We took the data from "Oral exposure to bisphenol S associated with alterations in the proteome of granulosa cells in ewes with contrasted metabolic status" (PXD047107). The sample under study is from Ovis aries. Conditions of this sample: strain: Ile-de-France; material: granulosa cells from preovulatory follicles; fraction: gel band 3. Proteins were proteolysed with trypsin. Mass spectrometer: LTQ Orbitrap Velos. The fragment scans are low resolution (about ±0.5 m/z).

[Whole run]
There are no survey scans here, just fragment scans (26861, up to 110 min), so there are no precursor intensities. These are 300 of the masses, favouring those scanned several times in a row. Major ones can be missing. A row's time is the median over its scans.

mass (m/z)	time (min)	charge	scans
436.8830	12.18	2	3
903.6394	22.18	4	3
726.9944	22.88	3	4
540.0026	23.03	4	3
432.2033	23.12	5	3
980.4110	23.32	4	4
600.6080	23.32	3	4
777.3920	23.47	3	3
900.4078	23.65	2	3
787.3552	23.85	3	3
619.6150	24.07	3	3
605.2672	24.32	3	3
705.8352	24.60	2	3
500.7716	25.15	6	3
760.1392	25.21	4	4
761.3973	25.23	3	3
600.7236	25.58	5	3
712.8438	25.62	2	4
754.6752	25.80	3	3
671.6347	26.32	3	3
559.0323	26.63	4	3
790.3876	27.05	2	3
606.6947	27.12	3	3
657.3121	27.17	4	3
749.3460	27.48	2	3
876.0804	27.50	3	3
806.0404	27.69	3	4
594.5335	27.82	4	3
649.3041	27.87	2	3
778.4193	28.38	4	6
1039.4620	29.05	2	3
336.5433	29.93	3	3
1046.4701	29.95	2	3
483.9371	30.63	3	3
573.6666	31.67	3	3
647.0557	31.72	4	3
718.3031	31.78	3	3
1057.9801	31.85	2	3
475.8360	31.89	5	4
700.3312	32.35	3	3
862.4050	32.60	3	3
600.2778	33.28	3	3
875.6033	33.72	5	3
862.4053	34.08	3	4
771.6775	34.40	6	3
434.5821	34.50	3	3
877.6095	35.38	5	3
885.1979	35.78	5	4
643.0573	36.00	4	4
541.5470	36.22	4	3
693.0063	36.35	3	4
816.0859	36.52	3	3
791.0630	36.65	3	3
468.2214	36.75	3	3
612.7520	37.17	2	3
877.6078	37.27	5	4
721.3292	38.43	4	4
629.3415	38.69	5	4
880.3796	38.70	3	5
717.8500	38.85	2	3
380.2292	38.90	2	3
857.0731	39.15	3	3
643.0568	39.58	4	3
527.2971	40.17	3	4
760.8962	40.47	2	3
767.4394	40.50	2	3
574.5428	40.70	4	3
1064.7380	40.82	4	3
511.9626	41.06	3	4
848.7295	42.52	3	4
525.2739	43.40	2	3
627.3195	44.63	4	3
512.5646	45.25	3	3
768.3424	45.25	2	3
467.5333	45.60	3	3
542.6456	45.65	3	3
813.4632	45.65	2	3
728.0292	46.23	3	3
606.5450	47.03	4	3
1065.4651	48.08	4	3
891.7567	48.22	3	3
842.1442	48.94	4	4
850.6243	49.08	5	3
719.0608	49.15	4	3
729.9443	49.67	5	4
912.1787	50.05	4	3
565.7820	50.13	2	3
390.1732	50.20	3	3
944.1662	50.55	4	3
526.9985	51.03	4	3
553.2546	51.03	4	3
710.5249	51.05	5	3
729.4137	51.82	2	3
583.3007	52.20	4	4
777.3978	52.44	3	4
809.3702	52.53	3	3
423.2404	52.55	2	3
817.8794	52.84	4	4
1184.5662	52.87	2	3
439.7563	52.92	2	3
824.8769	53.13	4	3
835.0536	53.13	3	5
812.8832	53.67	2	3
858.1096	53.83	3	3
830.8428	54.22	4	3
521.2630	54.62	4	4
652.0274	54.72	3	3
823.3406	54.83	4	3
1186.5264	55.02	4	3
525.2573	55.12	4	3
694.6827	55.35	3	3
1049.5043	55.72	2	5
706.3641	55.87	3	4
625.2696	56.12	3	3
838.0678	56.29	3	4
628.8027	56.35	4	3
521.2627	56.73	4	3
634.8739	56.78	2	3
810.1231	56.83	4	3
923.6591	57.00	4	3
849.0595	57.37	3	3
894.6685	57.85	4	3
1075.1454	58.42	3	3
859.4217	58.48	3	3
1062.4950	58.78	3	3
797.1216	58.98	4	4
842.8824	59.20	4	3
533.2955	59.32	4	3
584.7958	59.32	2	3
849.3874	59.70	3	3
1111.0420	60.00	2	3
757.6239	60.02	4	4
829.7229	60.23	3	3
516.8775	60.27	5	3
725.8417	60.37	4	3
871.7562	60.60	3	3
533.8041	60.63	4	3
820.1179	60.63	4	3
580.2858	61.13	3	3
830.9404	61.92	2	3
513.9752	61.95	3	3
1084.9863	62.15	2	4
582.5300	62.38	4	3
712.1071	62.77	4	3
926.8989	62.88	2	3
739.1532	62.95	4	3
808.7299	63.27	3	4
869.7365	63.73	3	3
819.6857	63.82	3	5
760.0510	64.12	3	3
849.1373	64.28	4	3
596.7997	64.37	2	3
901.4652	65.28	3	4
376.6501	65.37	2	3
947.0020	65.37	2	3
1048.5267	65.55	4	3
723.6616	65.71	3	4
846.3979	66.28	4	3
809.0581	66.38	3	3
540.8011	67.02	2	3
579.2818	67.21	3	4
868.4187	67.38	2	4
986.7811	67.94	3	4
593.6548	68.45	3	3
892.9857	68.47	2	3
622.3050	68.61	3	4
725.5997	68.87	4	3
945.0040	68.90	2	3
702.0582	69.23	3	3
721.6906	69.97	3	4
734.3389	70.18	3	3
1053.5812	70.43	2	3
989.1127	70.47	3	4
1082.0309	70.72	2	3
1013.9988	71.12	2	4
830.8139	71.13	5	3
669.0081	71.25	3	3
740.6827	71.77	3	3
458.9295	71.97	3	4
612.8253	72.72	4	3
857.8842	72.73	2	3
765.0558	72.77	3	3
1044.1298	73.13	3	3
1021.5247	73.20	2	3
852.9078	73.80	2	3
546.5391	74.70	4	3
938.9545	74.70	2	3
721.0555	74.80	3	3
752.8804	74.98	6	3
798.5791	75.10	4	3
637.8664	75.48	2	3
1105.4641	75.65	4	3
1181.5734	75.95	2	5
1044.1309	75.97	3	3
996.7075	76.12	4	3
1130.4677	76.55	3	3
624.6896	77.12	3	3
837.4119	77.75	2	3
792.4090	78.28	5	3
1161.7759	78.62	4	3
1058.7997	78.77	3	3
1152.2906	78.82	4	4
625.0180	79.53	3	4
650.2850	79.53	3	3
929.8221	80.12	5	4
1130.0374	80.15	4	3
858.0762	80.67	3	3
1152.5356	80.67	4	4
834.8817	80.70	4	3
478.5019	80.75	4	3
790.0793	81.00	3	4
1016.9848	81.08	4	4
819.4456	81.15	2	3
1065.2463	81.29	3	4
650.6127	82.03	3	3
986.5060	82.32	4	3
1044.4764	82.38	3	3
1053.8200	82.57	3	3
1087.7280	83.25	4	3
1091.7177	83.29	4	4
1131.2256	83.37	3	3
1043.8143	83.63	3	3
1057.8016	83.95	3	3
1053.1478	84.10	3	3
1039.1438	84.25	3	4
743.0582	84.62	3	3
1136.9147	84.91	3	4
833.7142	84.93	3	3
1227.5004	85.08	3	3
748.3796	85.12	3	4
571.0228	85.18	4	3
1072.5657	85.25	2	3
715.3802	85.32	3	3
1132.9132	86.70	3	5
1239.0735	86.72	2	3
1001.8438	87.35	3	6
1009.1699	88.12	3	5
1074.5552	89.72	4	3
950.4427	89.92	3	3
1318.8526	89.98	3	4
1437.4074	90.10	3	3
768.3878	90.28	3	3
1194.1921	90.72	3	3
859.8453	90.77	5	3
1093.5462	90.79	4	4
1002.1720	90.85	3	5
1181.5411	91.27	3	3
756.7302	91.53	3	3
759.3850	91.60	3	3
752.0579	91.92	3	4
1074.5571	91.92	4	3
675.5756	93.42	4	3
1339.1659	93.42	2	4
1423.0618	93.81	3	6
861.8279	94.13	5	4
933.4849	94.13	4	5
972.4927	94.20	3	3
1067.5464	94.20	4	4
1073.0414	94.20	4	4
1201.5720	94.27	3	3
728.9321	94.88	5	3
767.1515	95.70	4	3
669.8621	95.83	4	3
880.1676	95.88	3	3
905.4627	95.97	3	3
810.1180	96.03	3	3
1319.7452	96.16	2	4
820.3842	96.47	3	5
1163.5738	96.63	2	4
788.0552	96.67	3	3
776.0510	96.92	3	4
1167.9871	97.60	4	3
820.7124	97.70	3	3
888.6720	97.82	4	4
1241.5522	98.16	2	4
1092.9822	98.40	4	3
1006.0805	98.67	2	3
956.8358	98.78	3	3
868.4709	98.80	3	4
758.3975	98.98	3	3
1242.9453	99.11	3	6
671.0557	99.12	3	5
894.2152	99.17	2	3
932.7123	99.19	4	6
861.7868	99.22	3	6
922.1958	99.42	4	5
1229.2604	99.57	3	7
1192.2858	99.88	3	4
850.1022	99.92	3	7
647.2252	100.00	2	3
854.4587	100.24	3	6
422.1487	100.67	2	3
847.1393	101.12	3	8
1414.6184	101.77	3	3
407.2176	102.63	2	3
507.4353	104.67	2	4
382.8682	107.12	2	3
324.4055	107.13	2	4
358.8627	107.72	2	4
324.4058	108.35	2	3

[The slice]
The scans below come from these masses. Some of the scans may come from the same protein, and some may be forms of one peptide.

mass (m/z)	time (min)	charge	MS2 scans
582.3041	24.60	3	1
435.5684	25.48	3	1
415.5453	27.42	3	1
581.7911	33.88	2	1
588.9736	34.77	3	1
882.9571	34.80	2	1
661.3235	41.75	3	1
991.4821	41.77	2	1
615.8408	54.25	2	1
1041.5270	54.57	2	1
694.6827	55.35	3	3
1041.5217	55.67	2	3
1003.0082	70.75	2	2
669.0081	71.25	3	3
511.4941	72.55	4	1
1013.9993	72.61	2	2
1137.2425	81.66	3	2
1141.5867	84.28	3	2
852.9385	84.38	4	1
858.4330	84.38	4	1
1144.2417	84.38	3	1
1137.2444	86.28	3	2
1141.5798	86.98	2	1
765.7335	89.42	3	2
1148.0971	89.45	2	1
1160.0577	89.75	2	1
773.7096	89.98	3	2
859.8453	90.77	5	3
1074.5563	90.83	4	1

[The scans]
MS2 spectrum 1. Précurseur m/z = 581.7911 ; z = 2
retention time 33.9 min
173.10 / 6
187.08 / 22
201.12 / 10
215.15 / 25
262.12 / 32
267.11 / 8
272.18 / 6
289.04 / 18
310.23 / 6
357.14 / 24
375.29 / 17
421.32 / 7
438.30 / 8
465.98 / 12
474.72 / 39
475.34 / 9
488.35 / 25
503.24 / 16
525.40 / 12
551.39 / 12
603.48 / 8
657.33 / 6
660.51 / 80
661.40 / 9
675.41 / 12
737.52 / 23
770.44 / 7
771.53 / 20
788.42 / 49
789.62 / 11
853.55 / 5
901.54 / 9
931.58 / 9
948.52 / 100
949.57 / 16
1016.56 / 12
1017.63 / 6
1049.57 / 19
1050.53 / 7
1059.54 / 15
Peak assignments: 262.12 = y2, 488.35 = y4, 603.48 = y5, 660.51 = y6, 948.52 = y8, 474.72 = y8^2+, 1049.57 = y9, 525.40 = y9^2+, 215.15 = b2, 503.24 = b4, 675.41 = b6, 901.54 = b8, 1016.56 = b9, 465.98 = y8-H2O^2+, 357.14 = b3-H2O, 657.33 = b6-H2O, 187.08 = a2, 475.34 = a4, 375.29 = y3 or b3, 771.53 = y7-NH3 or b7-NH3, 788.42 = y7 or b7, 661.40 = y6 M+1, 949.57 = y8 M+1, 1017.63 = b9 M+1, 1050.53 = y9 M+1
Putative IDs: {"ITC[+57.0215]QGDLLDK": "99%"}
From: Ig-like domain-containing protein (JEQ12_007521, A0A836CU14)

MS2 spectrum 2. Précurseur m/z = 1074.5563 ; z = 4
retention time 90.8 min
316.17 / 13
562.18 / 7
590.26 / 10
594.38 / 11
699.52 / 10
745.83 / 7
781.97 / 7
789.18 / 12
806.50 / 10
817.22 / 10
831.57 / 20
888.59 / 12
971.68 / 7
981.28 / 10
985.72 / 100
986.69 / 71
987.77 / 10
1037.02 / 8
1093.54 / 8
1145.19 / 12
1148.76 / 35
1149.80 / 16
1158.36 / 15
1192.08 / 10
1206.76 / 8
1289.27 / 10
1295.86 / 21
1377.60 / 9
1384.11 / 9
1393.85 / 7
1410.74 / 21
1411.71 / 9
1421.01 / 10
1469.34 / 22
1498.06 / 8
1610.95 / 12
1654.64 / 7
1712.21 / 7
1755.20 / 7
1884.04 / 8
Peak assignments: 831.57 = y7, 888.59 = y8, 985.72 = y9, 1148.76 = y10, 1295.86 = y11, 1410.74 = y12, 1610.95 = y14, 1884.04 = y16, 1192.08 = y21^2+, 1206.76 = b23^2+, 1384.11 = b38^3+, 1393.85 = y12-NH3, 789.18 = y21-H2O^3+ or y21-NH3^3+, 986.69 = y9 M+1, 1149.80 = y10 M+1, 1411.71 = y12 M+1
Putative IDs: {"SAPSVTLFPPSKEELDTNKATVVC[+57.0215]LISDFYPGSVNVVWK": "90%"}
From: Ig-like domain-containing protein (JEQ12_007521, A0A836CU14)

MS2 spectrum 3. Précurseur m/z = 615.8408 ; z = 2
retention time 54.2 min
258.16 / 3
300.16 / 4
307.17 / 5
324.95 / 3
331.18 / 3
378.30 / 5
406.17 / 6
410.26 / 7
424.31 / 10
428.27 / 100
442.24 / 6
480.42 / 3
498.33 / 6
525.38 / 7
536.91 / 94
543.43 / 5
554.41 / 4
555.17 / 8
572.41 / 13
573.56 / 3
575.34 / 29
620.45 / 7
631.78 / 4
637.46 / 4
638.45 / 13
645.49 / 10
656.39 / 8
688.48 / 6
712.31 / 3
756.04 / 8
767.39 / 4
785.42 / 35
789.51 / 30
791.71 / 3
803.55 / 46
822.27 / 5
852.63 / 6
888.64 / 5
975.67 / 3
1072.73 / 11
Peak assignments: 331.18 = y3, 428.27 = y4, 575.34 = y5, 688.48 = y6, 789.51 = y7, 888.64 = y8, 975.67 = y9, 1072.73 = y10, 536.91 = y10^2+, 572.41 = y11^2+, 442.24 = b5, 543.43 = b6, 656.39 = b7, 803.55 = b8, 410.26 = y4-H2O, 424.31 = b5-H2O, 525.38 = b6-H2O, 638.45 = b7-H2O, 785.42 = b8-H2O
Putative IDs: {"SAPSVTLFPPSK": "99%"}
From: Ig-like domain-containing protein (JEQ12_007521, A0A836CU14)

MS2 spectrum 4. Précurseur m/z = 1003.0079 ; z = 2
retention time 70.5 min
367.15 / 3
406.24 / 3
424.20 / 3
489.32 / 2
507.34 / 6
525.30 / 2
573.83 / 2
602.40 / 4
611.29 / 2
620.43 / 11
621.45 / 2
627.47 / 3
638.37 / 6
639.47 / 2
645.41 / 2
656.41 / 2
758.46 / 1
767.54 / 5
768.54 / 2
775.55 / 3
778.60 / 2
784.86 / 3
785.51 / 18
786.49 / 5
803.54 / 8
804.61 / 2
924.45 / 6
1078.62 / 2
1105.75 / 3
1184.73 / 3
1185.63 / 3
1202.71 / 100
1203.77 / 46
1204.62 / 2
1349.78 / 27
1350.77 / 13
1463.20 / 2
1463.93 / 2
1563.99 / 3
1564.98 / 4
Peak assignments: 1105.75 = y10, 1202.71 = y11, 1349.78 = y12, 1563.99 = y14, 656.41 = b7, 803.54 = b8, 1184.73 = y11-H2O, 424.20 = b5-H2O, 525.30 = b6-H2O, 638.37 = b7-H2O, 785.51 = b8-H2O, 775.55 = a8, 804.61 = b8 M+1, 1203.77 = y11 M+1, 1350.77 = y12 M+1, 1564.98 = y14 M+1
Putative IDs: {"SAPSVTLFPPSTEELSTNK": "90%"}
From: a variant or close relative of Ig-like domain-containing protein (JEQ12_007521, A0A836CU14)

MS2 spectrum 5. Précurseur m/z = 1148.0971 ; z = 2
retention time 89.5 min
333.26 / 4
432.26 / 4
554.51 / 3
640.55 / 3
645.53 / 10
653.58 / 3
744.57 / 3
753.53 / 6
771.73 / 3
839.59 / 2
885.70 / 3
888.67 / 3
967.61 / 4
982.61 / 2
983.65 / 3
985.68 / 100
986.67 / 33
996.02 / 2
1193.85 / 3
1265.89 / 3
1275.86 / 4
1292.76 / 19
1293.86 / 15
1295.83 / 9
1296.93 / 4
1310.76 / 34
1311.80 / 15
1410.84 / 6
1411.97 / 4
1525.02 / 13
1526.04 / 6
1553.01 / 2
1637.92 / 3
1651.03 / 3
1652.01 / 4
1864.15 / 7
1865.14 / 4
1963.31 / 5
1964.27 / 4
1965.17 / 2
Peak assignments: 333.26 = y2, 432.26 = y3, 645.53 = y5, 744.57 = y6, 888.67 = y8, 985.68 = y9, 1295.83 = y11, 1410.84 = y12, 1525.02 = y13, 1637.92 = y14, 771.73 = b7, 885.70 = b8, 1310.76 = b11, 1651.03 = b15, 1864.15 = b17, 1963.31 = b18, 967.61 = y9-H2O, 640.55 = b6-H2O, 753.53 = b7-H2O, 982.61 = b9-H2O, 983.65 = b9-NH3, 1292.76 = b11-H2O, 986.67 = y9 M+1, 1293.86 = b11-H2O M+1, 1296.93 = y11 M+1, 1311.80 = b11 M+1, 1411.97 = y12 M+1, 1526.04 = y13 M+1, 1865.14 = b17 M+1, 1964.27 = b18 M+1
Putative IDs: {"ATVVC[+71.0371]LINDFYPGSVNVVWK": "70%"}
From: a variant or close relative of Ig-like domain-containing protein (JEQ12_007521, A0A836CU14), if the peptide is right

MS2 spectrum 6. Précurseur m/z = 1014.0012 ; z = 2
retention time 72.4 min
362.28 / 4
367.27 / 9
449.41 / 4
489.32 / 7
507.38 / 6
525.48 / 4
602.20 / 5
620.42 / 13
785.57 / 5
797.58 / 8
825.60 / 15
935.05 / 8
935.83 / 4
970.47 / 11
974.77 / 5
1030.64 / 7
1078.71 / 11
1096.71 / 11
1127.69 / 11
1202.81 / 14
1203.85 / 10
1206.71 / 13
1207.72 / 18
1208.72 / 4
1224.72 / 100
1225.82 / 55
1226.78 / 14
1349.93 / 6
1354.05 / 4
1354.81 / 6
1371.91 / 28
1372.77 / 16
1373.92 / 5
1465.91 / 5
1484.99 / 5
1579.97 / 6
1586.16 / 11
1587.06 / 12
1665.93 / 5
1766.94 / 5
Against scan 4, this peptide measures about 21.99 Da heavier. Shifted by that mass: scan 4's y10 to 1127.69, y11 to 1224.72, y12 to 1371.91.
Peak assignments: 362.28 = y3, 449.41 = y4, 1030.64 = y9, 1127.69 = y10, 1224.72 = y11, 1371.91 = y12, 1484.99 = y13, 935.05 = y17^2+, 970.47 = y18^2+, 1465.91 = b14, 1665.93 = b16, 1766.94 = b17, 825.60 = y7-NH3, 1206.71 = y11-H2O, 1207.72 = y11-NH3, 1354.81 = y12-NH3, 525.48 = b6-H2O, 785.57 = b8-H2O, 1208.72 = y11-NH3 M+1, 1225.82 = y11 M+1, 1372.77 = y12 M+1
Putative IDs: {"SAPSVTLFPPSTEELSTNK with a sodium ion in place of a proton (+21.982 Da) (unlocalised)": "90%"}
From: a variant or close relative of Ig-like domain-containing protein (JEQ12_007521, A0A836CU14)

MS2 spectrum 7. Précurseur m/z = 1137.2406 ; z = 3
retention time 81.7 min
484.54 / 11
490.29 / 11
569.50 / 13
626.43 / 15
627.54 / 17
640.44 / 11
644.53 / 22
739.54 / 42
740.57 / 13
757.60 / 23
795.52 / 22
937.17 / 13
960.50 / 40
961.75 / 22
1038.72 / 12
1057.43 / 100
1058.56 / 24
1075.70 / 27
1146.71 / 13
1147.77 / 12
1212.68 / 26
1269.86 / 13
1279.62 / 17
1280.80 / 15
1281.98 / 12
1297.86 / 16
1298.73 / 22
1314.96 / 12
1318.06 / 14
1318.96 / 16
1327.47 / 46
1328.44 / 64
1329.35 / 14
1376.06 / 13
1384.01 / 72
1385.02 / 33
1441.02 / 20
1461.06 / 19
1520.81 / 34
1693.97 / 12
Peak assignments: 1075.70 = y10, 1146.71 = y11, 1461.06 = y13, 937.17 = y17^2+, 1057.43 = y20^2+, 1212.68 = y22^2+, 1327.47 = y24^2+, 1384.01 = y25^2+, 644.53 = b6, 757.60 = b7, 1297.86 = b24^2+, 626.43 = b6-H2O, 739.54 = b7-H2O, 960.50 = y9 or y26^3+, 740.57 = b7-H2O M+1, 1147.77 = y11 M+1
Putative IDs: {"ATVVC[+57.0215]LINDFYPGSVN[+0.9840]VVWKADGSTINQNVK": "70%", "ATVVC[+57.0215]LIN[+0.9840]DFYPGSVNVVWKADGSTINQNVK": "10%"}
Too few site-determining ions to place the modification firmly.
From: a variant or close relative of Ig-like domain-containing protein (JEQ12_007521, A0A836CU14), if the peptide is right

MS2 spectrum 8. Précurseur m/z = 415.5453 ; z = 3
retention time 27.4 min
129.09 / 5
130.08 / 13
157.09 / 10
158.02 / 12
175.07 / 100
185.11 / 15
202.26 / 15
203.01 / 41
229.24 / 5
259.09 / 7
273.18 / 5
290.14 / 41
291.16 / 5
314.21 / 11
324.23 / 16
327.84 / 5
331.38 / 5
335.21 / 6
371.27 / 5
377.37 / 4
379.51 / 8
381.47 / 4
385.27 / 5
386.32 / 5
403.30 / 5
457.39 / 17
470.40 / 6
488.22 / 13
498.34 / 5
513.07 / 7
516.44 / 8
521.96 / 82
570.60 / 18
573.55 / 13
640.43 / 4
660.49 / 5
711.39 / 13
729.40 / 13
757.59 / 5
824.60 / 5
Peak assignments: 290.14 = y2, 403.30 = y3, 202.26 = y3^2+, 516.44 = y4, 573.55 = y5, 660.49 = y6, 757.59 = y7, 379.51 = y7^2+, 457.39 = y8^2+, 521.96 = y9^2+, 377.37 = y10^3+, 203.01 = b2, 488.22 = b4, 729.40 = b7, 157.09 = y1-H2O, 158.02 = y1-NH3, 273.18 = y2-NH3, 385.27 = y3-H2O, 498.34 = y4-H2O, 185.11 = b2-H2O, 314.21 = b3-H2O, 327.84 = b6-H2O^2+, 711.39 = b7-H2O, 175.07 = y1 or a2
Putative IDs: {"DSERPSGILDR": "99%"}
From: Ig-like domain-containing protein (JEQ12_007521, A0A836CU14)

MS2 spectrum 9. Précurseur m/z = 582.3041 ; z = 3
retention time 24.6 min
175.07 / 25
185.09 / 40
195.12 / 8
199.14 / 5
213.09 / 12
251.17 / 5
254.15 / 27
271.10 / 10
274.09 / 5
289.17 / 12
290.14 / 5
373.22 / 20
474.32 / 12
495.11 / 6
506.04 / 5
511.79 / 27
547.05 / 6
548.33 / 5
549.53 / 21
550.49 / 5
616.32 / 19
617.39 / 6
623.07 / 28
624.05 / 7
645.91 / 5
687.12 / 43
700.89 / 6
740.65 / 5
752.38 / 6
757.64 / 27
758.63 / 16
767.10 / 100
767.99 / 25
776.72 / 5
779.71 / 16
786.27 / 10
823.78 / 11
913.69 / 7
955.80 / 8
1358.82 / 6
Peak assignments: 175.07 = y1, 913.69 = y8, 623.07 = y11^2+, 687.12 = y12^2+, 767.10 = y13^2+, 511.79 = y13^3+, 823.78 = y14^2+, 549.53 = y14^3+, 213.09 = b2, 373.22 = b3, 251.17 = b4^2+, 616.32 = b5, 495.11 = b8^2+, 786.27 = b14^2+, 195.12 = b2-H2O, 185.09 = a2, 617.39 = b5 M+1
Putative IDs: {"VIC[+57.0215]KDSERPSGILDR": "99%"}
From: Ig-like domain-containing protein (JEQ12_007521, A0A836CU14)

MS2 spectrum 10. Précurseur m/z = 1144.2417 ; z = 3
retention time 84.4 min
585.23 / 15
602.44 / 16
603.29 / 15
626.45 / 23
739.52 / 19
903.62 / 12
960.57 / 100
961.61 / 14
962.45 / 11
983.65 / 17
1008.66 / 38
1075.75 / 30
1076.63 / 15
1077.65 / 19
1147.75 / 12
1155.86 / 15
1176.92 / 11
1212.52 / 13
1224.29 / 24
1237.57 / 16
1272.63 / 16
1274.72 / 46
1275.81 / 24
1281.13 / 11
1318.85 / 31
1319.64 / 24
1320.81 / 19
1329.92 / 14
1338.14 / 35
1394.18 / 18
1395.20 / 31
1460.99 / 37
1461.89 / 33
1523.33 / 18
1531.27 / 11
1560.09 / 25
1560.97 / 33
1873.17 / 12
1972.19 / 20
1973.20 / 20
Peak assignments: 602.44 = y5, 903.62 = y8, 960.57 = y9, 1075.75 = y10, 1274.72 = y12, 1460.99 = y13, 1560.09 = y14, 1212.52 = y22^2+, 1338.14 = y24^2+, 1394.18 = y25^2+, 1155.86 = b10, 1318.85 = b11, 626.45 = b6-H2O, 739.52 = b7-H2O, 1008.66 = b9 or y19^2+, 961.61 = y9 M+1, 1076.63 = y10 M+1, 1275.81 = y12 M+1, 1461.89 = y13 M+1
Putative IDs: {"ATVVC[+57.0215]LINDFYPGSVNVVWKADGSTINQNVK + a sodium ion in place of a proton (+21.982 Da) (site open)": "40%"}
From: a variant or close relative of Ig-like domain-containing protein (JEQ12_007521, A0A836CU14), if the peptide is right

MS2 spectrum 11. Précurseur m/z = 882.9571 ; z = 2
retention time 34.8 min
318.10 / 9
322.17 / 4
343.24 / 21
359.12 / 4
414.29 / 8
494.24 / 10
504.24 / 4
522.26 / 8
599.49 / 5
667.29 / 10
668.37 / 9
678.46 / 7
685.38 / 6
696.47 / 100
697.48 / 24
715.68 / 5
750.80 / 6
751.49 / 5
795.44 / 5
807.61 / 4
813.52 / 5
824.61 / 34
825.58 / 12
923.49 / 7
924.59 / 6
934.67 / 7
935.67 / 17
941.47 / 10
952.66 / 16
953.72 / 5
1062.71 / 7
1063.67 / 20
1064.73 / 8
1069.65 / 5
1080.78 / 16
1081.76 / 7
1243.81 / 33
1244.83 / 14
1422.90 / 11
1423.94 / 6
Peak assignments: 343.24 = y3, 414.29 = y4, 599.49 = y6, 696.47 = y7, 824.61 = y8, 952.66 = y9, 1080.78 = y10, 1243.81 = y11, 715.68 = y12^2+, 522.26 = b4, 685.38 = b5, 813.52 = b6, 941.47 = b7, 1069.65 = b8, 1422.90 = b12, 678.46 = y7-H2O, 807.61 = y8-NH3, 934.67 = y9-H2O, 935.67 = y9-NH3, 1062.71 = y10-H2O, 1063.67 = y10-NH3, 318.10 = b3-H2O, 504.24 = b4-H2O, 667.29 = b5-H2O, 795.44 = b6-H2O, 923.49 = b7-H2O, 494.24 = a4, 697.48 = y7 M+1, 825.58 = y8 M+1, 953.72 = y9 M+1, 1064.73 = y10-NH3 M+1, 1081.76 = y10 M+1, 1244.83 = y11 M+1, 1423.94 = b12 M+1
Putative IDs: {"YTAWYQQKPGQAPVK": "99%"}
From: Ig-like domain-containing protein (JEQ12_007521, A0A836CU14)

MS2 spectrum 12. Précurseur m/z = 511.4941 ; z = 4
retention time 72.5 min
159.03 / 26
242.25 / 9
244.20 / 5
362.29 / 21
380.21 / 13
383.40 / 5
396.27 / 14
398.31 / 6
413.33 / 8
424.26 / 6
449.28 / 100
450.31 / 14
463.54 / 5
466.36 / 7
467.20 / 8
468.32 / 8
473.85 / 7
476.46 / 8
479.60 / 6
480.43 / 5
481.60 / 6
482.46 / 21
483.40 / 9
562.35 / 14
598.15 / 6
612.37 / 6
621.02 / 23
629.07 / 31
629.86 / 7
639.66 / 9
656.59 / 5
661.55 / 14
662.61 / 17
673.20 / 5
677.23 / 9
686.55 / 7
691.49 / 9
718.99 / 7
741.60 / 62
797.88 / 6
Peak assignments: 362.29 = y3, 449.28 = y4, 562.35 = y5, 691.49 = y6, 621.02 = y11^2+, 159.03 = b2, 677.23 = b13^2+, 741.60 = b14^2+, 797.88 = b15^2+, 244.20 = y2-NH3, 424.26 = b5-H2O, 450.31 = y4 M+1
Putative IDs: {"SAPSVTLFPPSTEELSTNK with a calcium ion in place of two protons (+37.947 Da); the site is not settled": "40%"}
From: a variant or close relative of Ig-like domain-containing protein (JEQ12_007521, A0A836CU14), if the peptide is right

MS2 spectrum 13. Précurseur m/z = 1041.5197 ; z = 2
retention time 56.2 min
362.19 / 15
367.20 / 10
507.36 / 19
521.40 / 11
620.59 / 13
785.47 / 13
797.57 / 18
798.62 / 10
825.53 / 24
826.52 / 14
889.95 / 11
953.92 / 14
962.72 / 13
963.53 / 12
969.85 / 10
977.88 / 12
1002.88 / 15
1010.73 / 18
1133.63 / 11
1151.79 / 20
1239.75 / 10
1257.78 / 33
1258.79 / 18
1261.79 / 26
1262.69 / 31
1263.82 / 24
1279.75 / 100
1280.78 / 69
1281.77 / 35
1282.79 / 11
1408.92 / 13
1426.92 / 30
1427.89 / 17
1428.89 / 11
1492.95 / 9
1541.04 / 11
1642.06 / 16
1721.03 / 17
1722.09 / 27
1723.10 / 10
Peak assignments: 362.19 = y3, 1279.75 = y11, 1426.92 = y12, 962.72 = y17^2+, 1492.95 = b14, 1721.03 = b16, 1261.79 = y11-H2O, 1262.69 = y11-NH3, 1722.09 = y15-H2O, 785.47 = b8-H2O, 1263.82 = y11-NH3 M+1, 1280.78 = y11 M+1, 1427.89 = y12 M+1, 1723.10 = y15-H2O M+1
Putative IDs: {"SAPSVTLFPPSKEELDTNK + a sodium ion in place of a proton (+21.982 Da) (site open)": "40%"}
From: Ig-like domain-containing protein (JEQ12_007521, A0A836CU14), if the peptide is right

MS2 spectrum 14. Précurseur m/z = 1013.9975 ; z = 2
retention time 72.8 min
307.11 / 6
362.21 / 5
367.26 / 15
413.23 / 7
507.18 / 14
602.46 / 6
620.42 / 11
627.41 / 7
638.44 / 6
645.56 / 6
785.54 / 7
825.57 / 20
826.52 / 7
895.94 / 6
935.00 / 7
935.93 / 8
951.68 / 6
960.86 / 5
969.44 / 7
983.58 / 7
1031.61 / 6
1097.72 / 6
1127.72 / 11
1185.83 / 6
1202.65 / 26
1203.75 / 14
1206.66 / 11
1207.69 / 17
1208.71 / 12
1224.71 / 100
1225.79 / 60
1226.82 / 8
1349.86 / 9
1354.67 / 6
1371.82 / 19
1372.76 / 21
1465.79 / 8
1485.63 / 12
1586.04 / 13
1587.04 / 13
Peak assignments: 362.21 = y3, 1127.72 = y10, 1224.71 = y11, 1371.82 = y12, 1586.04 = y14, 935.00 = y17^2+, 1185.83 = b12, 1465.79 = b14, 825.57 = y7-NH3, 507.18 = y9-H2O^2+, 1206.66 = y11-H2O, 1207.69 = y11-NH3, 1354.67 = y12-NH3, 638.44 = b7-H2O, 785.54 = b8-H2O, 826.52 = y7-NH3 M+1, 1208.71 = y11-NH3 M+1, 1225.79 = y11 M+1, 1587.04 = y14 M+1
Putative IDs: {"SAPSVTLFPPSTEELSTNK and a sodium ion in place of a proton (+21.982 Da), position not fixed by the fragments": "40%"}
From: a variant or close relative of Ig-like domain-containing protein (JEQ12_007521, A0A836CU14), if the peptide is right

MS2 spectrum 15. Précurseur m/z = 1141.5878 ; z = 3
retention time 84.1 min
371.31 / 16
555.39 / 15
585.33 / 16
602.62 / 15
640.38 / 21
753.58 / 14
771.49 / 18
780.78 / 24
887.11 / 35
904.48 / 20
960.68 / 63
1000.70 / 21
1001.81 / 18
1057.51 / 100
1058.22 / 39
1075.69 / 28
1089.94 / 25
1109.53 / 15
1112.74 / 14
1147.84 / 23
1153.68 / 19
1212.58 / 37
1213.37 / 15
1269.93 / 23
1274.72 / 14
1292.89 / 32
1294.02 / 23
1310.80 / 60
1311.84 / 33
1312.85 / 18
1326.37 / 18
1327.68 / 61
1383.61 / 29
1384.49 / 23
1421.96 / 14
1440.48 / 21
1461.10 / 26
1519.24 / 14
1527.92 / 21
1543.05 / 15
Peak assignments: 602.62 = y5, 960.68 = y9, 1075.69 = y10, 1274.72 = y12, 780.78 = y14^2+, 887.11 = y16^2+, 1057.51 = y20^2+, 1212.58 = y22^2+, 1269.93 = y23^2+, 1383.61 = y25^2+, 371.31 = b4, 771.49 = b7, 1000.70 = b9, 1147.84 = b10, 1310.80 = b11, 753.58 = b7-H2O, 1311.84 = b11 M+1
Putative IDs: {"ATVVC[+71.0371]LINDFYPGSVNVVWKADGSTINQNVK": "35%"}
From: a variant or close relative of Ig-like domain-containing protein (JEQ12_007521, A0A836CU14), if the peptide is right

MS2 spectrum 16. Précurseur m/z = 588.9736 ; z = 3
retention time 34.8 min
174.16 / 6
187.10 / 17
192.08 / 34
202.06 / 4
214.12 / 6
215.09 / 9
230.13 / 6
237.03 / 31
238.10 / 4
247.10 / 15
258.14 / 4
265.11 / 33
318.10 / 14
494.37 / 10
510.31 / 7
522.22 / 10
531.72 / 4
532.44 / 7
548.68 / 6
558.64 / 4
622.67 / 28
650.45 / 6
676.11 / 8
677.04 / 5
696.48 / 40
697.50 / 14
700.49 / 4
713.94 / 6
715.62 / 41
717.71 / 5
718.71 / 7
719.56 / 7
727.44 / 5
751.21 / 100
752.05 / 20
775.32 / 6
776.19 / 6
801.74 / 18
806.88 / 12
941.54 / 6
Same neutral mass as scan 11, at another charge and at about the same time. The peaks in common include that scan's b4, b7, y7 and y12^2+.
Peak assignments: 696.48 = y7, 622.67 = y11^2+, 715.62 = y12^2+, 751.21 = y13^2+, 801.74 = y14^2+, 265.11 = b2, 522.22 = b4, 941.54 = b7, 247.10 = b2-H2O, 318.10 = b3-H2O, 237.03 = a2, 494.37 = a4, 697.50 = y7 M+1
Putative IDs: {"YTAWYQQKPGQAPVK": "99%"}
From: Ig-like domain-containing protein (JEQ12_007521, A0A836CU14)

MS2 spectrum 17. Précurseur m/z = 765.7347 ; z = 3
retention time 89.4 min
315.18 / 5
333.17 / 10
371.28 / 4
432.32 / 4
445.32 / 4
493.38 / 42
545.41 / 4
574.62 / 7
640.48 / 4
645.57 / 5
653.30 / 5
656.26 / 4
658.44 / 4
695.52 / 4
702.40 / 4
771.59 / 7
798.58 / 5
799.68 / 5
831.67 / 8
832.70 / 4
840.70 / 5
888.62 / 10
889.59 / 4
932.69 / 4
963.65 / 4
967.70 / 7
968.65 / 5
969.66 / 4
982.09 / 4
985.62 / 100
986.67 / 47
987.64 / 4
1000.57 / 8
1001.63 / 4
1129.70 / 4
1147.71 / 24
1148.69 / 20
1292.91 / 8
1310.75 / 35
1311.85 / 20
Peak assignments: 333.17 = y2, 432.32 = y3, 645.57 = y5, 831.67 = y7, 888.62 = y8, 985.62 = y9, 493.38 = y9^2+, 371.28 = b4, 545.41 = b5, 658.44 = b6, 771.59 = b7, 1000.57 = b9, 1147.71 = b10, 1310.75 = b11, 932.69 = b17^2+, 982.09 = b18^2+, 967.70 = y9-H2O, 640.48 = b6-H2O, 1129.70 = b10-H2O, 695.52 = b12-H2O^2+, 832.70 = y7 M+1, 889.59 = y8 M+1, 986.67 = y9 M+1, 1001.63 = b9 M+1, 1311.85 = b11 M+1
Putative IDs: {"ATVVC[+71.0371]LINDFYPGSVNVVWK": "85%"}
From: a variant or close relative of Ig-like domain-containing protein (JEQ12_007521, A0A836CU14)

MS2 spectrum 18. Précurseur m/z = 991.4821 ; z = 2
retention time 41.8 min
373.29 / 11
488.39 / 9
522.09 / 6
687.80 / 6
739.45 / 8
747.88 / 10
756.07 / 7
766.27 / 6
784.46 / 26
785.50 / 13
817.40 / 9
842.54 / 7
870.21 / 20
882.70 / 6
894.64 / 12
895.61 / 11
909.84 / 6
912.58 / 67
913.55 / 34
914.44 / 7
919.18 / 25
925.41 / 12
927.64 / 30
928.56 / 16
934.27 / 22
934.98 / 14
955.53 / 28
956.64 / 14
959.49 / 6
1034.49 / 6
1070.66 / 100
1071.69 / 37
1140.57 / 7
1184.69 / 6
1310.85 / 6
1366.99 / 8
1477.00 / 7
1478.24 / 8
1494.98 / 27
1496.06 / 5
Relative to scan 8, the neutral mass is about 737.34 Da heavier. The peaks in common include that scan's b4. Moved by the same mass, divided by the ion's charge: that scan's y3 to 1140.57 (y11 here), y5 to 1310.85 (y13 here), y7 to 1494.98 (y15 here), y7^2+ to 747.88 (y15^2+ here).
Peak assignments: 912.58 = y9, 1140.57 = y11, 1310.85 = y13, 1494.98 = y15, 747.88 = y15^2+, 934.27 = y18^2+, 488.39 = b4, 842.54 = b8, 955.53 = b9, 1070.66 = b10, 739.45 = y8-NH3, 894.64 = y9-H2O, 1477.00 = y15-H2O, 927.64 = a9, 913.55 = y9 M+1, 956.64 = b9 M+1, 1071.69 = b10 M+1, 1496.06 = y15 M+1
Putative IDs: {"DSERPSGILDRFSGSSSGK": "99%"}
From: Ig-like domain-containing protein (JEQ12_007521, A0A836CU14)

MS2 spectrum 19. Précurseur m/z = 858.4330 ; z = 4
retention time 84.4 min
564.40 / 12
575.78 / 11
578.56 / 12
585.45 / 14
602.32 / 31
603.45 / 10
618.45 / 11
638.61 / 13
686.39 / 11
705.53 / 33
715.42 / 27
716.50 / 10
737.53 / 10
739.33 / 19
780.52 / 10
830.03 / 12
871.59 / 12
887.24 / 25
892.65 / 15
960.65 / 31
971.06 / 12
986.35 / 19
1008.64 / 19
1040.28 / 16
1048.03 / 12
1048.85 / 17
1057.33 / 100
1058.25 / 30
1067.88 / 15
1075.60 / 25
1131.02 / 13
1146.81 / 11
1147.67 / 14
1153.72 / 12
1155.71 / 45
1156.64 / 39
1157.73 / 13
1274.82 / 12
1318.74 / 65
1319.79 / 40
Peak assignments: 602.32 = y5, 715.42 = y6, 960.65 = y9, 1075.60 = y10, 1146.81 = y11, 1274.82 = y12, 1057.33 = y20^2+, 705.53 = y20^3+, 871.59 = b8, 1155.71 = b10, 578.56 = b10^2+, 1318.74 = b11, 986.35 = b18^2+, 585.45 = y5-NH3, 780.52 = y14^2+ or b14^2+, 830.03 = y15^2+ or b15^2+, 887.24 = y16^2+ or b16^2+, 1008.64 = b9 or y19^2+, 603.45 = y5 M+1, 716.50 = y6 M+1, 1156.64 = b10 M+1, 1319.79 = b11 M+1
Putative IDs: {"ATVVC[+57.0215]LINDFYPGSVNVVWKADGSTINQNVK plus a sodium ion in place of a proton (+21.982 Da), site not determined": "40%"}
From: a variant or close relative of Ig-like domain-containing protein (JEQ12_007521, A0A836CU14), if the peptide is right

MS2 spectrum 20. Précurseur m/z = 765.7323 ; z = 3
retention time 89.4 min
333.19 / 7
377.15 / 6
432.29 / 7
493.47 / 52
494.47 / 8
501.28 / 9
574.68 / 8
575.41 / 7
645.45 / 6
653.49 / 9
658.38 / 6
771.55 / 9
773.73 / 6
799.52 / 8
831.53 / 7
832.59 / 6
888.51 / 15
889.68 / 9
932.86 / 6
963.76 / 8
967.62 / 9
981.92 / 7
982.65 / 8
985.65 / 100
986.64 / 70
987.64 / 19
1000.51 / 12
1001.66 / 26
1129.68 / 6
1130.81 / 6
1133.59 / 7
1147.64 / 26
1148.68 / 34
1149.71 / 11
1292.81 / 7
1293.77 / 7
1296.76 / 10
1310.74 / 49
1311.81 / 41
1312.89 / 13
The same precursor as scan 17 and at about the same time. Shared peaks include that scan's b18^2+, y2, y3, y5, y7, y8, y9 and y9^2+.
Peak assignments: 333.19 = y2, 432.29 = y3, 645.45 = y5, 831.53 = y7, 888.51 = y8, 985.65 = y9, 493.47 = y9^2+, 1148.68 = y10, 658.38 = b6, 771.55 = b7, 1000.51 = b9, 1147.64 = b10, 1310.74 = b11, 981.92 = b18^2+, 967.62 = y9-H2O, 1129.68 = b10-H2O, 889.68 = y8 M+1, 986.64 = y9 M+1, 1149.71 = y10 M+1, 1311.81 = b11 M+1
Putative IDs: {"ATVVC[+71.0371]LINDFYPGSVNVVWK": "65%"}
From: a variant or close relative of Ig-like domain-containing protein (JEQ12_007521, A0A836CU14), if the peptide is right

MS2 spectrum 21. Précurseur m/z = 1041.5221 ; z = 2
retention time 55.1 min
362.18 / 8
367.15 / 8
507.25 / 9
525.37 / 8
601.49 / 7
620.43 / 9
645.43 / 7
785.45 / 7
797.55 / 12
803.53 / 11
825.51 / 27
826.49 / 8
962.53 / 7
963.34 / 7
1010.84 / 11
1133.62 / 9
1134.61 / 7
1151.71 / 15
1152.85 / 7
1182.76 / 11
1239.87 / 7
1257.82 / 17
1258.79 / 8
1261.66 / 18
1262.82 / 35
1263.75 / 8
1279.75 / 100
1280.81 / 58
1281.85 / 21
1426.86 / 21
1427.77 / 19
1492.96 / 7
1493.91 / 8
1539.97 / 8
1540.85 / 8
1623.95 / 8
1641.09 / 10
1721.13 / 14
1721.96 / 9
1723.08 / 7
Peak assignments: 362.18 = y3, 1182.76 = y10, 1279.75 = y11, 1426.86 = y12, 1539.97 = y13, 1641.09 = y14, 962.53 = y17^2+, 803.53 = b8, 1492.96 = b14, 1721.13 = b16, 1261.66 = y11-H2O, 1262.82 = y11-NH3, 1623.95 = y14-NH3, 525.37 = b6-H2O, 785.45 = b8-H2O, 1263.75 = y11-NH3 M+1, 1280.81 = y11 M+1, 1427.77 = y12 M+1, 1493.91 = b14 M+1, 1540.85 = y13 M+1, 1721.96 = b16 M+1
Putative IDs: {"SAPSVTLFPPSKEELDTNK + a sodium ion in place of a proton (+21.982 Da) (site open)": "40%"}
From: Ig-like domain-containing protein (JEQ12_007521, A0A836CU14), if the peptide is right

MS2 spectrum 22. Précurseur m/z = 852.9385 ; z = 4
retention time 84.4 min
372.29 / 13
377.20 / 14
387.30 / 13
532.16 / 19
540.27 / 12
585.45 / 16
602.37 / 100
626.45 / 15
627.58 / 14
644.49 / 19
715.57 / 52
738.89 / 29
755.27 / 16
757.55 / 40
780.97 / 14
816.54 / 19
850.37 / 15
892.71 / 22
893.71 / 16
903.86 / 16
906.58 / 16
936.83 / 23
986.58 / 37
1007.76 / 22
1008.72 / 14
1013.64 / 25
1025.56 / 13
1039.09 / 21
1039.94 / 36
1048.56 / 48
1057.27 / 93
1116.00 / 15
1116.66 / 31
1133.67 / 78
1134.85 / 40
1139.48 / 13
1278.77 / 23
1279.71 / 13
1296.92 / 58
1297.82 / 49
Peak assignments: 602.37 = y5, 715.57 = y6, 816.54 = y7, 936.83 = y17^2+, 1057.27 = y20^2+, 1013.64 = y27^3+, 644.49 = b6, 757.55 = b7, 986.58 = b9, 1133.67 = b10, 585.45 = y5-NH3, 626.45 = b6-H2O, 1116.66 = b10-NH3, 1278.77 = b11-H2O, 1296.92 = b11 or b24^2+, 1134.85 = b10 M+1
Putative IDs: {"ATVVC[+57.0215]LINDFYPGSVNVVWKADGSTINQNVK": "90%"}
From: a variant or close relative of Ig-like domain-containing protein (JEQ12_007521, A0A836CU14)

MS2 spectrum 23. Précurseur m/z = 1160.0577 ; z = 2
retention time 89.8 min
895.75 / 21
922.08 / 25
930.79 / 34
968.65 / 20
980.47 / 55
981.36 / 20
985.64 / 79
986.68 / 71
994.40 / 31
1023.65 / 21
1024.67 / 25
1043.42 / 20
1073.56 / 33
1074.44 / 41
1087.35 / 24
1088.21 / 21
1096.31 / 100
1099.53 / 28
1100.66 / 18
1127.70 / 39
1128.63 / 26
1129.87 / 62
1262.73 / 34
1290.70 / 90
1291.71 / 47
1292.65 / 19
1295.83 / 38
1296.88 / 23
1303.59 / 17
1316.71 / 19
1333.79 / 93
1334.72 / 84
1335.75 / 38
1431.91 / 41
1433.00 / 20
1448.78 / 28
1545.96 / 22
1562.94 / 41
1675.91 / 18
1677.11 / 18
Peak assignments: 985.64 = y9, 1295.83 = y11, 1448.78 = y12, 1562.94 = y13, 1675.91 = y14, 1074.44 = y18^2+, 1431.91 = b12, 968.65 = y9-NH3, 1316.71 = b11-H2O, 1024.67 = b9 or y17^2+, 1296.88 = y11 M+1, 1433.00 = b12 M+1
Putative IDs: {"ATVVC[+57.0215]LINDFYPGSVNVVWK with a calcium ion in place of two protons (+37.947 Da); the site is not settled": "40%"}
From: a variant or close relative of Ig-like domain-containing protein (JEQ12_007521, A0A836CU14), if the peptide is right

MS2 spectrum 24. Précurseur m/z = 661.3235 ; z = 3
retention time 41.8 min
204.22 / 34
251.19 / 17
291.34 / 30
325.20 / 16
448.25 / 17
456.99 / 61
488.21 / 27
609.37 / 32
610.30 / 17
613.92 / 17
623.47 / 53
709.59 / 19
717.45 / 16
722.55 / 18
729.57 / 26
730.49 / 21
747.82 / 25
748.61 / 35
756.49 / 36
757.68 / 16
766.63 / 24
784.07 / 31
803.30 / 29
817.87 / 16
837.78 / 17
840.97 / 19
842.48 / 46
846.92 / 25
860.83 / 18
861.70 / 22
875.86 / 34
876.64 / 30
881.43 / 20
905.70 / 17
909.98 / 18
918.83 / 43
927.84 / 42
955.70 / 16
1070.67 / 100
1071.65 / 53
Same neutral mass as scan 18, in a different charge state and at about the same time. Shared peaks include that scan's b4, b8, b9, b10 and y15^2+.
Peak assignments: 204.22 = y2, 291.34 = y3, 609.37 = y7, 756.49 = y8, 456.99 = y9^2+, 747.82 = y15^2+, 623.47 = y18^3+, 488.21 = b4, 842.48 = b8, 955.70 = b9, 1070.67 = b10, 613.92 = b11^2+, 803.30 = b15^2+, 918.83 = b18^2+, 610.30 = y7 M+1, 757.68 = y8 M+1, 1071.65 = b10 M+1
Putative IDs: {"DSERPSGILDRFSGSSSGK": "99%"}
From: Ig-like domain-containing protein (JEQ12_007521, A0A836CU14)

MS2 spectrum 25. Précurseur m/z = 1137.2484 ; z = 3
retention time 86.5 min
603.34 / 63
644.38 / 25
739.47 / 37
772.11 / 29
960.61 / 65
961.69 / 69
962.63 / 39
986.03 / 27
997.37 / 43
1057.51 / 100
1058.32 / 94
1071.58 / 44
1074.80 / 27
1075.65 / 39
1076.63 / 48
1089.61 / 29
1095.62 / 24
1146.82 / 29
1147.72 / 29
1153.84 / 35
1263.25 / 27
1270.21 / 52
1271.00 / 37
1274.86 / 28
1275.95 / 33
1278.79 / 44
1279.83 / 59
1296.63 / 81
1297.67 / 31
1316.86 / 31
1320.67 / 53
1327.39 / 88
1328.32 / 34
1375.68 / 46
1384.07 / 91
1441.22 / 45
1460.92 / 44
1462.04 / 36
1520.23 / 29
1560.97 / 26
Peak assignments: 603.34 = y5, 961.69 = y9, 1076.63 = y10, 1275.95 = y12, 1560.97 = y14, 1057.51 = y20^2+, 1270.21 = y23^2+, 1327.39 = y24^2+, 1384.07 = y25^2+, 960.61 = y26^3+, 1520.23 = y27^2+, 644.38 = b6, 1296.63 = b11, 739.47 = b7-H2O, 962.63 = y9 M+1, 1297.67 = b11 M+1
Putative IDs: {"ATVVC[+57.0215]LINDFYPGSVNVVWKADGSTINQN[+0.9840]VK": "30%", "ATVVC[+57.0215]LINDFYPGSVN[+0.9840]VVWKADGSTINQNVK": "20%", "ATVVC[+57.0215]LINDFYPGSVNVVWKADGSTIN[+0.9840]QNVK": "20%", "ATVVC[+57.0215]LINDFYPGSVNVVWKADGSTINQ[+0.9840]NVK": "5%"}
Too few site-determining ions to place the modification firmly.
From: a variant or close relative of Ig-like domain-containing protein (JEQ12_007521, A0A836CU14), if the peptide is right

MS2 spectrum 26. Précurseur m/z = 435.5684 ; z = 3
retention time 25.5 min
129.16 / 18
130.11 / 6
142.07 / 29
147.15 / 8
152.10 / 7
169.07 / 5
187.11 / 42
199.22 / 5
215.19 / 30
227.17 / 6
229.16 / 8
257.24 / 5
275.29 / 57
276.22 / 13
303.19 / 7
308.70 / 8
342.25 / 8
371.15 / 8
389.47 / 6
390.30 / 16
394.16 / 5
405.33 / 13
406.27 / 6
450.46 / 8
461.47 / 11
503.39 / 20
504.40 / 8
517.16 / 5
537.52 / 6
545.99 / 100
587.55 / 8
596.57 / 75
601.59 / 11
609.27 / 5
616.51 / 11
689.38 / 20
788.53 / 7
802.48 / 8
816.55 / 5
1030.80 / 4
Compared with scan 1, the neutral mass is about 142.12 Da heavier. The peaks in common include that scan's b2. Moved by the same mass, divided by the ion's charge: scan 1's y8^2+ to 545.99 (y9^2+ here), y9^2+ to 596.57 (y10^2+ here).
Peak assignments: 147.15 = y1, 275.29 = y2, 390.30 = y3, 503.39 = y4, 616.51 = y5, 308.70 = y5^2+, 788.53 = y7, 545.99 = y9^2+, 596.57 = y10^2+, 215.19 = b2, 689.38 = b6, 802.48 = b7, 129.16 = y1-H2O, 257.24 = y2-H2O, 587.55 = y10-H2O^2+, 371.15 = b3-H2O, 187.11 = a2, 504.40 = y4 M+1
Putative IDs: {"ITC[+71.0371]QGDLLDKK": "90%"}
From: Ig-like domain-containing protein (JEQ12_007521, A0A836CU14)

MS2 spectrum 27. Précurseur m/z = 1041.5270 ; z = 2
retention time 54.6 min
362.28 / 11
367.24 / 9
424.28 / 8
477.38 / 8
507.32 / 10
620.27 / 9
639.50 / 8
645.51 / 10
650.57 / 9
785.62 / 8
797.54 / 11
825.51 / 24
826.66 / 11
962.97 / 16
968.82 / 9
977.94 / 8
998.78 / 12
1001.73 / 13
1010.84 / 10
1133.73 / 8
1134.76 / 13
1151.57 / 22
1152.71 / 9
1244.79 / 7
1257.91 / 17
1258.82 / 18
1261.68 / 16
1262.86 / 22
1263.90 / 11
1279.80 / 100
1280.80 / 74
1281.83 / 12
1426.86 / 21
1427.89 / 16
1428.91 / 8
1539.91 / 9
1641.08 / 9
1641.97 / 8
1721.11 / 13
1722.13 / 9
Against scan 3, the neutral mass is about 851.37 Da heavier. Shifted by that mass, divided by the ion's charge: that scan's y4 to 1279.80 (y11 here), y5 to 1426.86 (y12 here), y6 to 1539.91 (y13 here), y7 to 1641.08 (y14 here), y10^2+ to 962.97 (y17^2+ here).
Peak assignments: 362.28 = y3, 477.38 = y4, 998.78 = y8, 1279.80 = y11, 1426.86 = y12, 1539.91 = y13, 1641.08 = y14, 962.97 = y17^2+, 1721.11 = b16, 968.82 = b18^2+, 1261.68 = y11-H2O, 1262.86 = y11-NH3, 424.28 = b5-H2O, 639.50 = b7-NH3, 785.62 = b8-H2O, 1263.90 = y11-NH3 M+1, 1280.80 = y11 M+1, 1427.89 = y12 M+1, 1641.97 = y14 M+1, 1722.13 = b16 M+1
Putative IDs: {"SAPSVTLFPPSKEELDTNK with a sodium ion in place of a proton (+21.982 Da); the site is not settled": "90%"}
From: Ig-like domain-containing protein (JEQ12_007521, A0A836CU14)

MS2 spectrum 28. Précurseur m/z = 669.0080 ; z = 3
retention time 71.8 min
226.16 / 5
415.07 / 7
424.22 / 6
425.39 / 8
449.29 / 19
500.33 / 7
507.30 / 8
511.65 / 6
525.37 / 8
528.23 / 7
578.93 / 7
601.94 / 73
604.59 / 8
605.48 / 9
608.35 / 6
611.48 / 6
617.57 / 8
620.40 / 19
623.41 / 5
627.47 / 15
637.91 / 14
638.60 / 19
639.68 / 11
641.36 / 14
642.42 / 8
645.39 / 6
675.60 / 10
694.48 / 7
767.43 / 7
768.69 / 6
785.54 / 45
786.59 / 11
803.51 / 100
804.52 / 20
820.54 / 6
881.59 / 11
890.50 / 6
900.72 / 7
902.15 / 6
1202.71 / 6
Peak assignments: 449.29 = y4, 820.54 = y7, 1202.71 = y11, 601.94 = y11^2+, 675.60 = y12^2+, 803.51 = b8, 900.72 = b9, 424.22 = b5-H2O, 525.37 = b6-H2O, 638.60 = b7-H2O, 785.54 = b8-H2O, 786.59 = b8-H2O M+1, 804.52 = b8 M+1
Putative IDs: {"SAPSVTLFPPSTEELSTNK": "90%"}
From: a variant or close relative of Ig-like domain-containing protein (JEQ12_007521, A0A836CU14)

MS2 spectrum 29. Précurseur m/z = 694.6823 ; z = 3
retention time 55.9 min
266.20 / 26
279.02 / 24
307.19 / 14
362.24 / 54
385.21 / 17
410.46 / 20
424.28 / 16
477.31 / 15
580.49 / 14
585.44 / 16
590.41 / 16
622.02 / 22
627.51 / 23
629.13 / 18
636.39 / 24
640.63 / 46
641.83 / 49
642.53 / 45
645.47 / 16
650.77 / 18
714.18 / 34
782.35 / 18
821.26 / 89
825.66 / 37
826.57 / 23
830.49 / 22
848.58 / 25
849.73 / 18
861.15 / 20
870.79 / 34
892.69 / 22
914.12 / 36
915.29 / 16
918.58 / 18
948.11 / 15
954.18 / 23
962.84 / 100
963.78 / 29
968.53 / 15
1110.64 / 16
Peak assignments: -
Putative IDs: no confident match

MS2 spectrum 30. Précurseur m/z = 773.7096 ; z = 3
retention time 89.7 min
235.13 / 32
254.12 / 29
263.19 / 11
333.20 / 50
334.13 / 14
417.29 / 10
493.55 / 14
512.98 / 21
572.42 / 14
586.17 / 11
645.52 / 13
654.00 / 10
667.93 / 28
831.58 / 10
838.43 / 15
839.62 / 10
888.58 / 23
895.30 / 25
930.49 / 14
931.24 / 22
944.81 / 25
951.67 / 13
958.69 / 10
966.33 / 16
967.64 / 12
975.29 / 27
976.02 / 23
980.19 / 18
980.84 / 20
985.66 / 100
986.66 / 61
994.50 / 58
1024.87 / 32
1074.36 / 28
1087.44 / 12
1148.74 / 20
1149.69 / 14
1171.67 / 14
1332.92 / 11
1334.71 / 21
Compared with scan 17, the neutral mass is about 23.92 Da heavier. Recurring here: that scan's y2, y5, y7, y8, y9 and y9^2+. Shifted by that mass, divided by the ion's charge: scan 17's b10 to 1171.67, b11 to 1334.71, b17^2+ to 944.81.
Peak assignments: 333.20 = y2, 645.52 = y5, 831.58 = y7, 888.58 = y8, 985.66 = y9, 493.55 = y9^2+, 1148.74 = y10, 975.29 = y16^2+, 1024.87 = y17^2+, 1074.36 = y18^2+, 512.98 = b9^2+, 1171.67 = b10, 1334.71 = b11, 667.93 = b11^2+, 944.81 = b17^2+, 1087.44 = b19^2+, 967.64 = y9-H2O, 895.30 = y15^2+ or b16^2+, 986.66 = y9 M+1, 1149.69 = y10 M+1
Putative IDs: {"ATVVC[+57.0215]LINDFYPGSVNVVWK with a calcium ion in place of two protons (+37.947 Da); the site is not settled": "90%"}
From: a variant or close relative of Ig-like domain-containing protein (JEQ12_007521, A0A836CU14)

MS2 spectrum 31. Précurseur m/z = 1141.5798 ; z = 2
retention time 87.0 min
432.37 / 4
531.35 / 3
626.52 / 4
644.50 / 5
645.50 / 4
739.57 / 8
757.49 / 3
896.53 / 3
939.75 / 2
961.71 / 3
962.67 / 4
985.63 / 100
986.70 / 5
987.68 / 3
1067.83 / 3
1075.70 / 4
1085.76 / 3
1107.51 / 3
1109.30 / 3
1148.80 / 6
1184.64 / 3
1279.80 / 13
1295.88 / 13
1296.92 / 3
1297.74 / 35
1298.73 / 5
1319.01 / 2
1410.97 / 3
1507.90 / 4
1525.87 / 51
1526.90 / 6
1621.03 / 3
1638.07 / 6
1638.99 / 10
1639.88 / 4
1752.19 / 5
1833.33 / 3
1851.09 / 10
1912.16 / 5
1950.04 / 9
Compared with scan 17, this peptide measures about 13.04 Da lighter. Recurring here: that scan's y3 and y9. Moved by the same mass: that scan's b11 to 1297.74.
Peak assignments: 432.37 = y3, 985.63 = y9, 1148.80 = y10, 1295.88 = y11, 1410.97 = y12, 1525.87 = y13, 1638.99 = y14, 1912.16 = y16, 644.50 = b6, 757.49 = b7, 1297.74 = b11, 1638.07 = b15, 1851.09 = b17, 1950.04 = b18, 1507.90 = y13-H2O, 626.52 = b6-H2O, 739.57 = b7-H2O, 1279.80 = b11-H2O, 986.70 = y9 M+1, 1296.92 = y11 M+1, 1298.73 = b11 M+1, 1526.90 = y13 M+1, 1639.88 = y14 M+1
Putative IDs: {"ATVVC[+57.0215]LIN[+0.9840]DFYPGSVNVVWK": "98%"}
From: a variant or close relative of Ig-like domain-containing protein (JEQ12_007521, A0A836CU14)

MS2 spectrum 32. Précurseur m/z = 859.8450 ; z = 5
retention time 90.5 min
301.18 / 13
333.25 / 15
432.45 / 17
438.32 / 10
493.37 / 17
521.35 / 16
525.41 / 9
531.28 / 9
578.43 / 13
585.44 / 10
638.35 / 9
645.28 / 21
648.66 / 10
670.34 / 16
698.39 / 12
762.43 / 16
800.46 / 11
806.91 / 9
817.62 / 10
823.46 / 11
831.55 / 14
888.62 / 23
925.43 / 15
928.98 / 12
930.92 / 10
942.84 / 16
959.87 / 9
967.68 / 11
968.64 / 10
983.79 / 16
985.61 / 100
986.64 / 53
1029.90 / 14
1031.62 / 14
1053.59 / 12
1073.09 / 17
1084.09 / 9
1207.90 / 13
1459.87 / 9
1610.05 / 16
Same neutral mass as scan 2, at another charge and at about the same time. The peaks in common include that scan's y7, y8 and y9.
Peak assignments: 333.25 = y2, 432.45 = y3, 531.28 = y4, 645.28 = y5, 831.55 = y7, 888.62 = y8, 985.61 = y9, 493.37 = y9^2+, 648.66 = y11^2+, 967.68 = y9-H2O, 525.41 = b6-H2O, 638.35 = b7-H2O, 942.84 = y25^3+ or y16^2+, 986.64 = y9 M+1
Putative IDs: {"SAPSVTLFPPSKEELDTNKATVVC[+57.0215]LISDFYPGSVNVVWK": "90%"}
From: Ig-like domain-containing protein (JEQ12_007521, A0A836CU14)

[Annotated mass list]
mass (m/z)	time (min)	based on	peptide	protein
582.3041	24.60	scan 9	VIC[+57.0215]KDSERPSGILDR	Ig-like domain-containing protein (A0A836CU14)
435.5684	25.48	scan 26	ITC[+71.0371]QGDLLDKK	Ig-like domain-containing protein (A0A836CU14)
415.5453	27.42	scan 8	DSERPSGILDR	Ig-like domain-containing protein (A0A836CU14)
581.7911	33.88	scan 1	ITC[+57.0215]QGDLLDK	Ig-like domain-containing protein (A0A836CU14)
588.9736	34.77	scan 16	YTAWYQQKPGQAPVK	Ig-like domain-containing protein (A0A836CU14)
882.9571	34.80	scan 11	YTAWYQQKPGQAPVK	Ig-like domain-containing protein (A0A836CU14)
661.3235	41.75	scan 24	DSERPSGILDRFSGSSSGK	Ig-like domain-containing protein (A0A836CU14)
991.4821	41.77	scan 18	DSERPSGILDRFSGSSSGK	Ig-like domain-containing protein (A0A836CU14)
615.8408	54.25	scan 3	SAPSVTLFPPSK	Ig-like domain-containing protein (A0A836CU14)
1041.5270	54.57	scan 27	SAPSVTLFPPSKEELDTNK and a sodium ion in place of a proton (+21.982 Da), position not fixed by the fragments	Ig-like domain-containing protein (A0A836CU14)
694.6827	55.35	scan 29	not assigned	-
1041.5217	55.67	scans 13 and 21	SAPSVTLFPPSKEELDTNK with a sodium ion in place of a proton (+21.982 Da); the site is not settled (only a guess)	Ig-like domain-containing protein (A0A836CU14), if the peptide is right
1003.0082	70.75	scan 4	SAPSVTLFPPSTEELSTNK	a variant or close relative of Ig-like domain-containing protein (A0A836CU14)
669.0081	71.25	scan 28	SAPSVTLFPPSTEELSTNK	a variant or close relative of Ig-like domain-containing protein (A0A836CU14)
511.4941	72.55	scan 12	SAPSVTLFPPSTEELSTNK, carrying a calcium ion in place of two protons (+37.947 Da) at an undetermined site (only a guess)	a variant or close relative of Ig-like domain-containing protein (A0A836CU14), if the peptide is right
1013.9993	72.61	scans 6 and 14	SAPSVTLFPPSTEELSTNK + a sodium ion in place of a proton (+21.982 Da) (site open)	a variant or close relative of Ig-like domain-containing protein (A0A836CU14)
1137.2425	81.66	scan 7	ATVVC[+57.0215]LINDFYPGSVN[+0.9840]VVWKADGSTINQNVK (uncertain)	a variant or close relative of Ig-like domain-containing protein (A0A836CU14), if the peptide is right
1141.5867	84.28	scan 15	ATVVC[+71.0371]LINDFYPGSVNVVWKADGSTINQNVK (only a guess)	a variant or close relative of Ig-like domain-containing protein (A0A836CU14), if the peptide is right
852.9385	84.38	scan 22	ATVVC[+57.0215]LINDFYPGSVNVVWKADGSTINQNVK	a variant or close relative of Ig-like domain-containing protein (A0A836CU14)
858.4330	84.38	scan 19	ATVVC[+57.0215]LINDFYPGSVNVVWKADGSTINQNVK + a sodium ion in place of a proton (+21.982 Da) (site open) (only a guess)	a variant or close relative of Ig-like domain-containing protein (A0A836CU14), if the peptide is right
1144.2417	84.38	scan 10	ATVVC[+57.0215]LINDFYPGSVNVVWKADGSTINQNVK + a sodium ion in place of a proton (+21.982 Da) (site open) (only a guess)	a variant or close relative of Ig-like domain-containing protein (A0A836CU14), if the peptide is right
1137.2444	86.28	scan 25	ATVVC[+57.0215]LINDFYPGSVNVVWKADGSTINQN[+0.9840]VK (only a guess)	a variant or close relative of Ig-like domain-containing protein (A0A836CU14), if the peptide is right
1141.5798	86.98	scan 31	ATVVC[+57.0215]LIN[+0.9840]DFYPGSVNVVWK	a variant or close relative of Ig-like domain-containing protein (A0A836CU14)
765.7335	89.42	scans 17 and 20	ATVVC[+71.0371]LINDFYPGSVNVVWK	a variant or close relative of Ig-like domain-containing protein (A0A836CU14)
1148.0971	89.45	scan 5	ATVVC[+71.0371]LINDFYPGSVNVVWK (uncertain)	a variant or close relative of Ig-like domain-containing protein (A0A836CU14), if the peptide is right
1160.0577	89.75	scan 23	ATVVC[+57.0215]LINDFYPGSVNVVWK and a calcium ion in place of two protons (+37.947 Da), position not fixed by the fragments (only a guess)	a variant or close relative of Ig-like domain-containing protein (A0A836CU14), if the peptide is right
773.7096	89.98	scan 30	ATVVC[+57.0215]LINDFYPGSVNVVWK + a calcium ion in place of two protons (+37.947 Da) (site open)	a variant or close relative of Ig-like domain-containing protein (A0A836CU14)
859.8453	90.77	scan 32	SAPSVTLFPPSKEELDTNKATVVC[+57.0215]LISDFYPGSVNVVWK	Ig-like domain-containing protein (A0A836CU14)
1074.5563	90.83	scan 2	SAPSVTLFPPSKEELDTNKATVVC[+57.0215]LISDFYPGSVNVVWK	Ig-like domain-containing protein (A0A836CU14)

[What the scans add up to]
- Scans 1, 2, 3, 4, 6, 8, 9, 11, 16, 17, 18, 22, 24, 26, 27, 28, 30, 31 and 32: 12 peptides of Ig-like domain-containing protein (JEQ12_007521, A0A836CU14) or of its close relatives. Scans 5, 7, 10, 12, 13, 14, 15, 19, 20, 21, 23 and 25 may belong here too.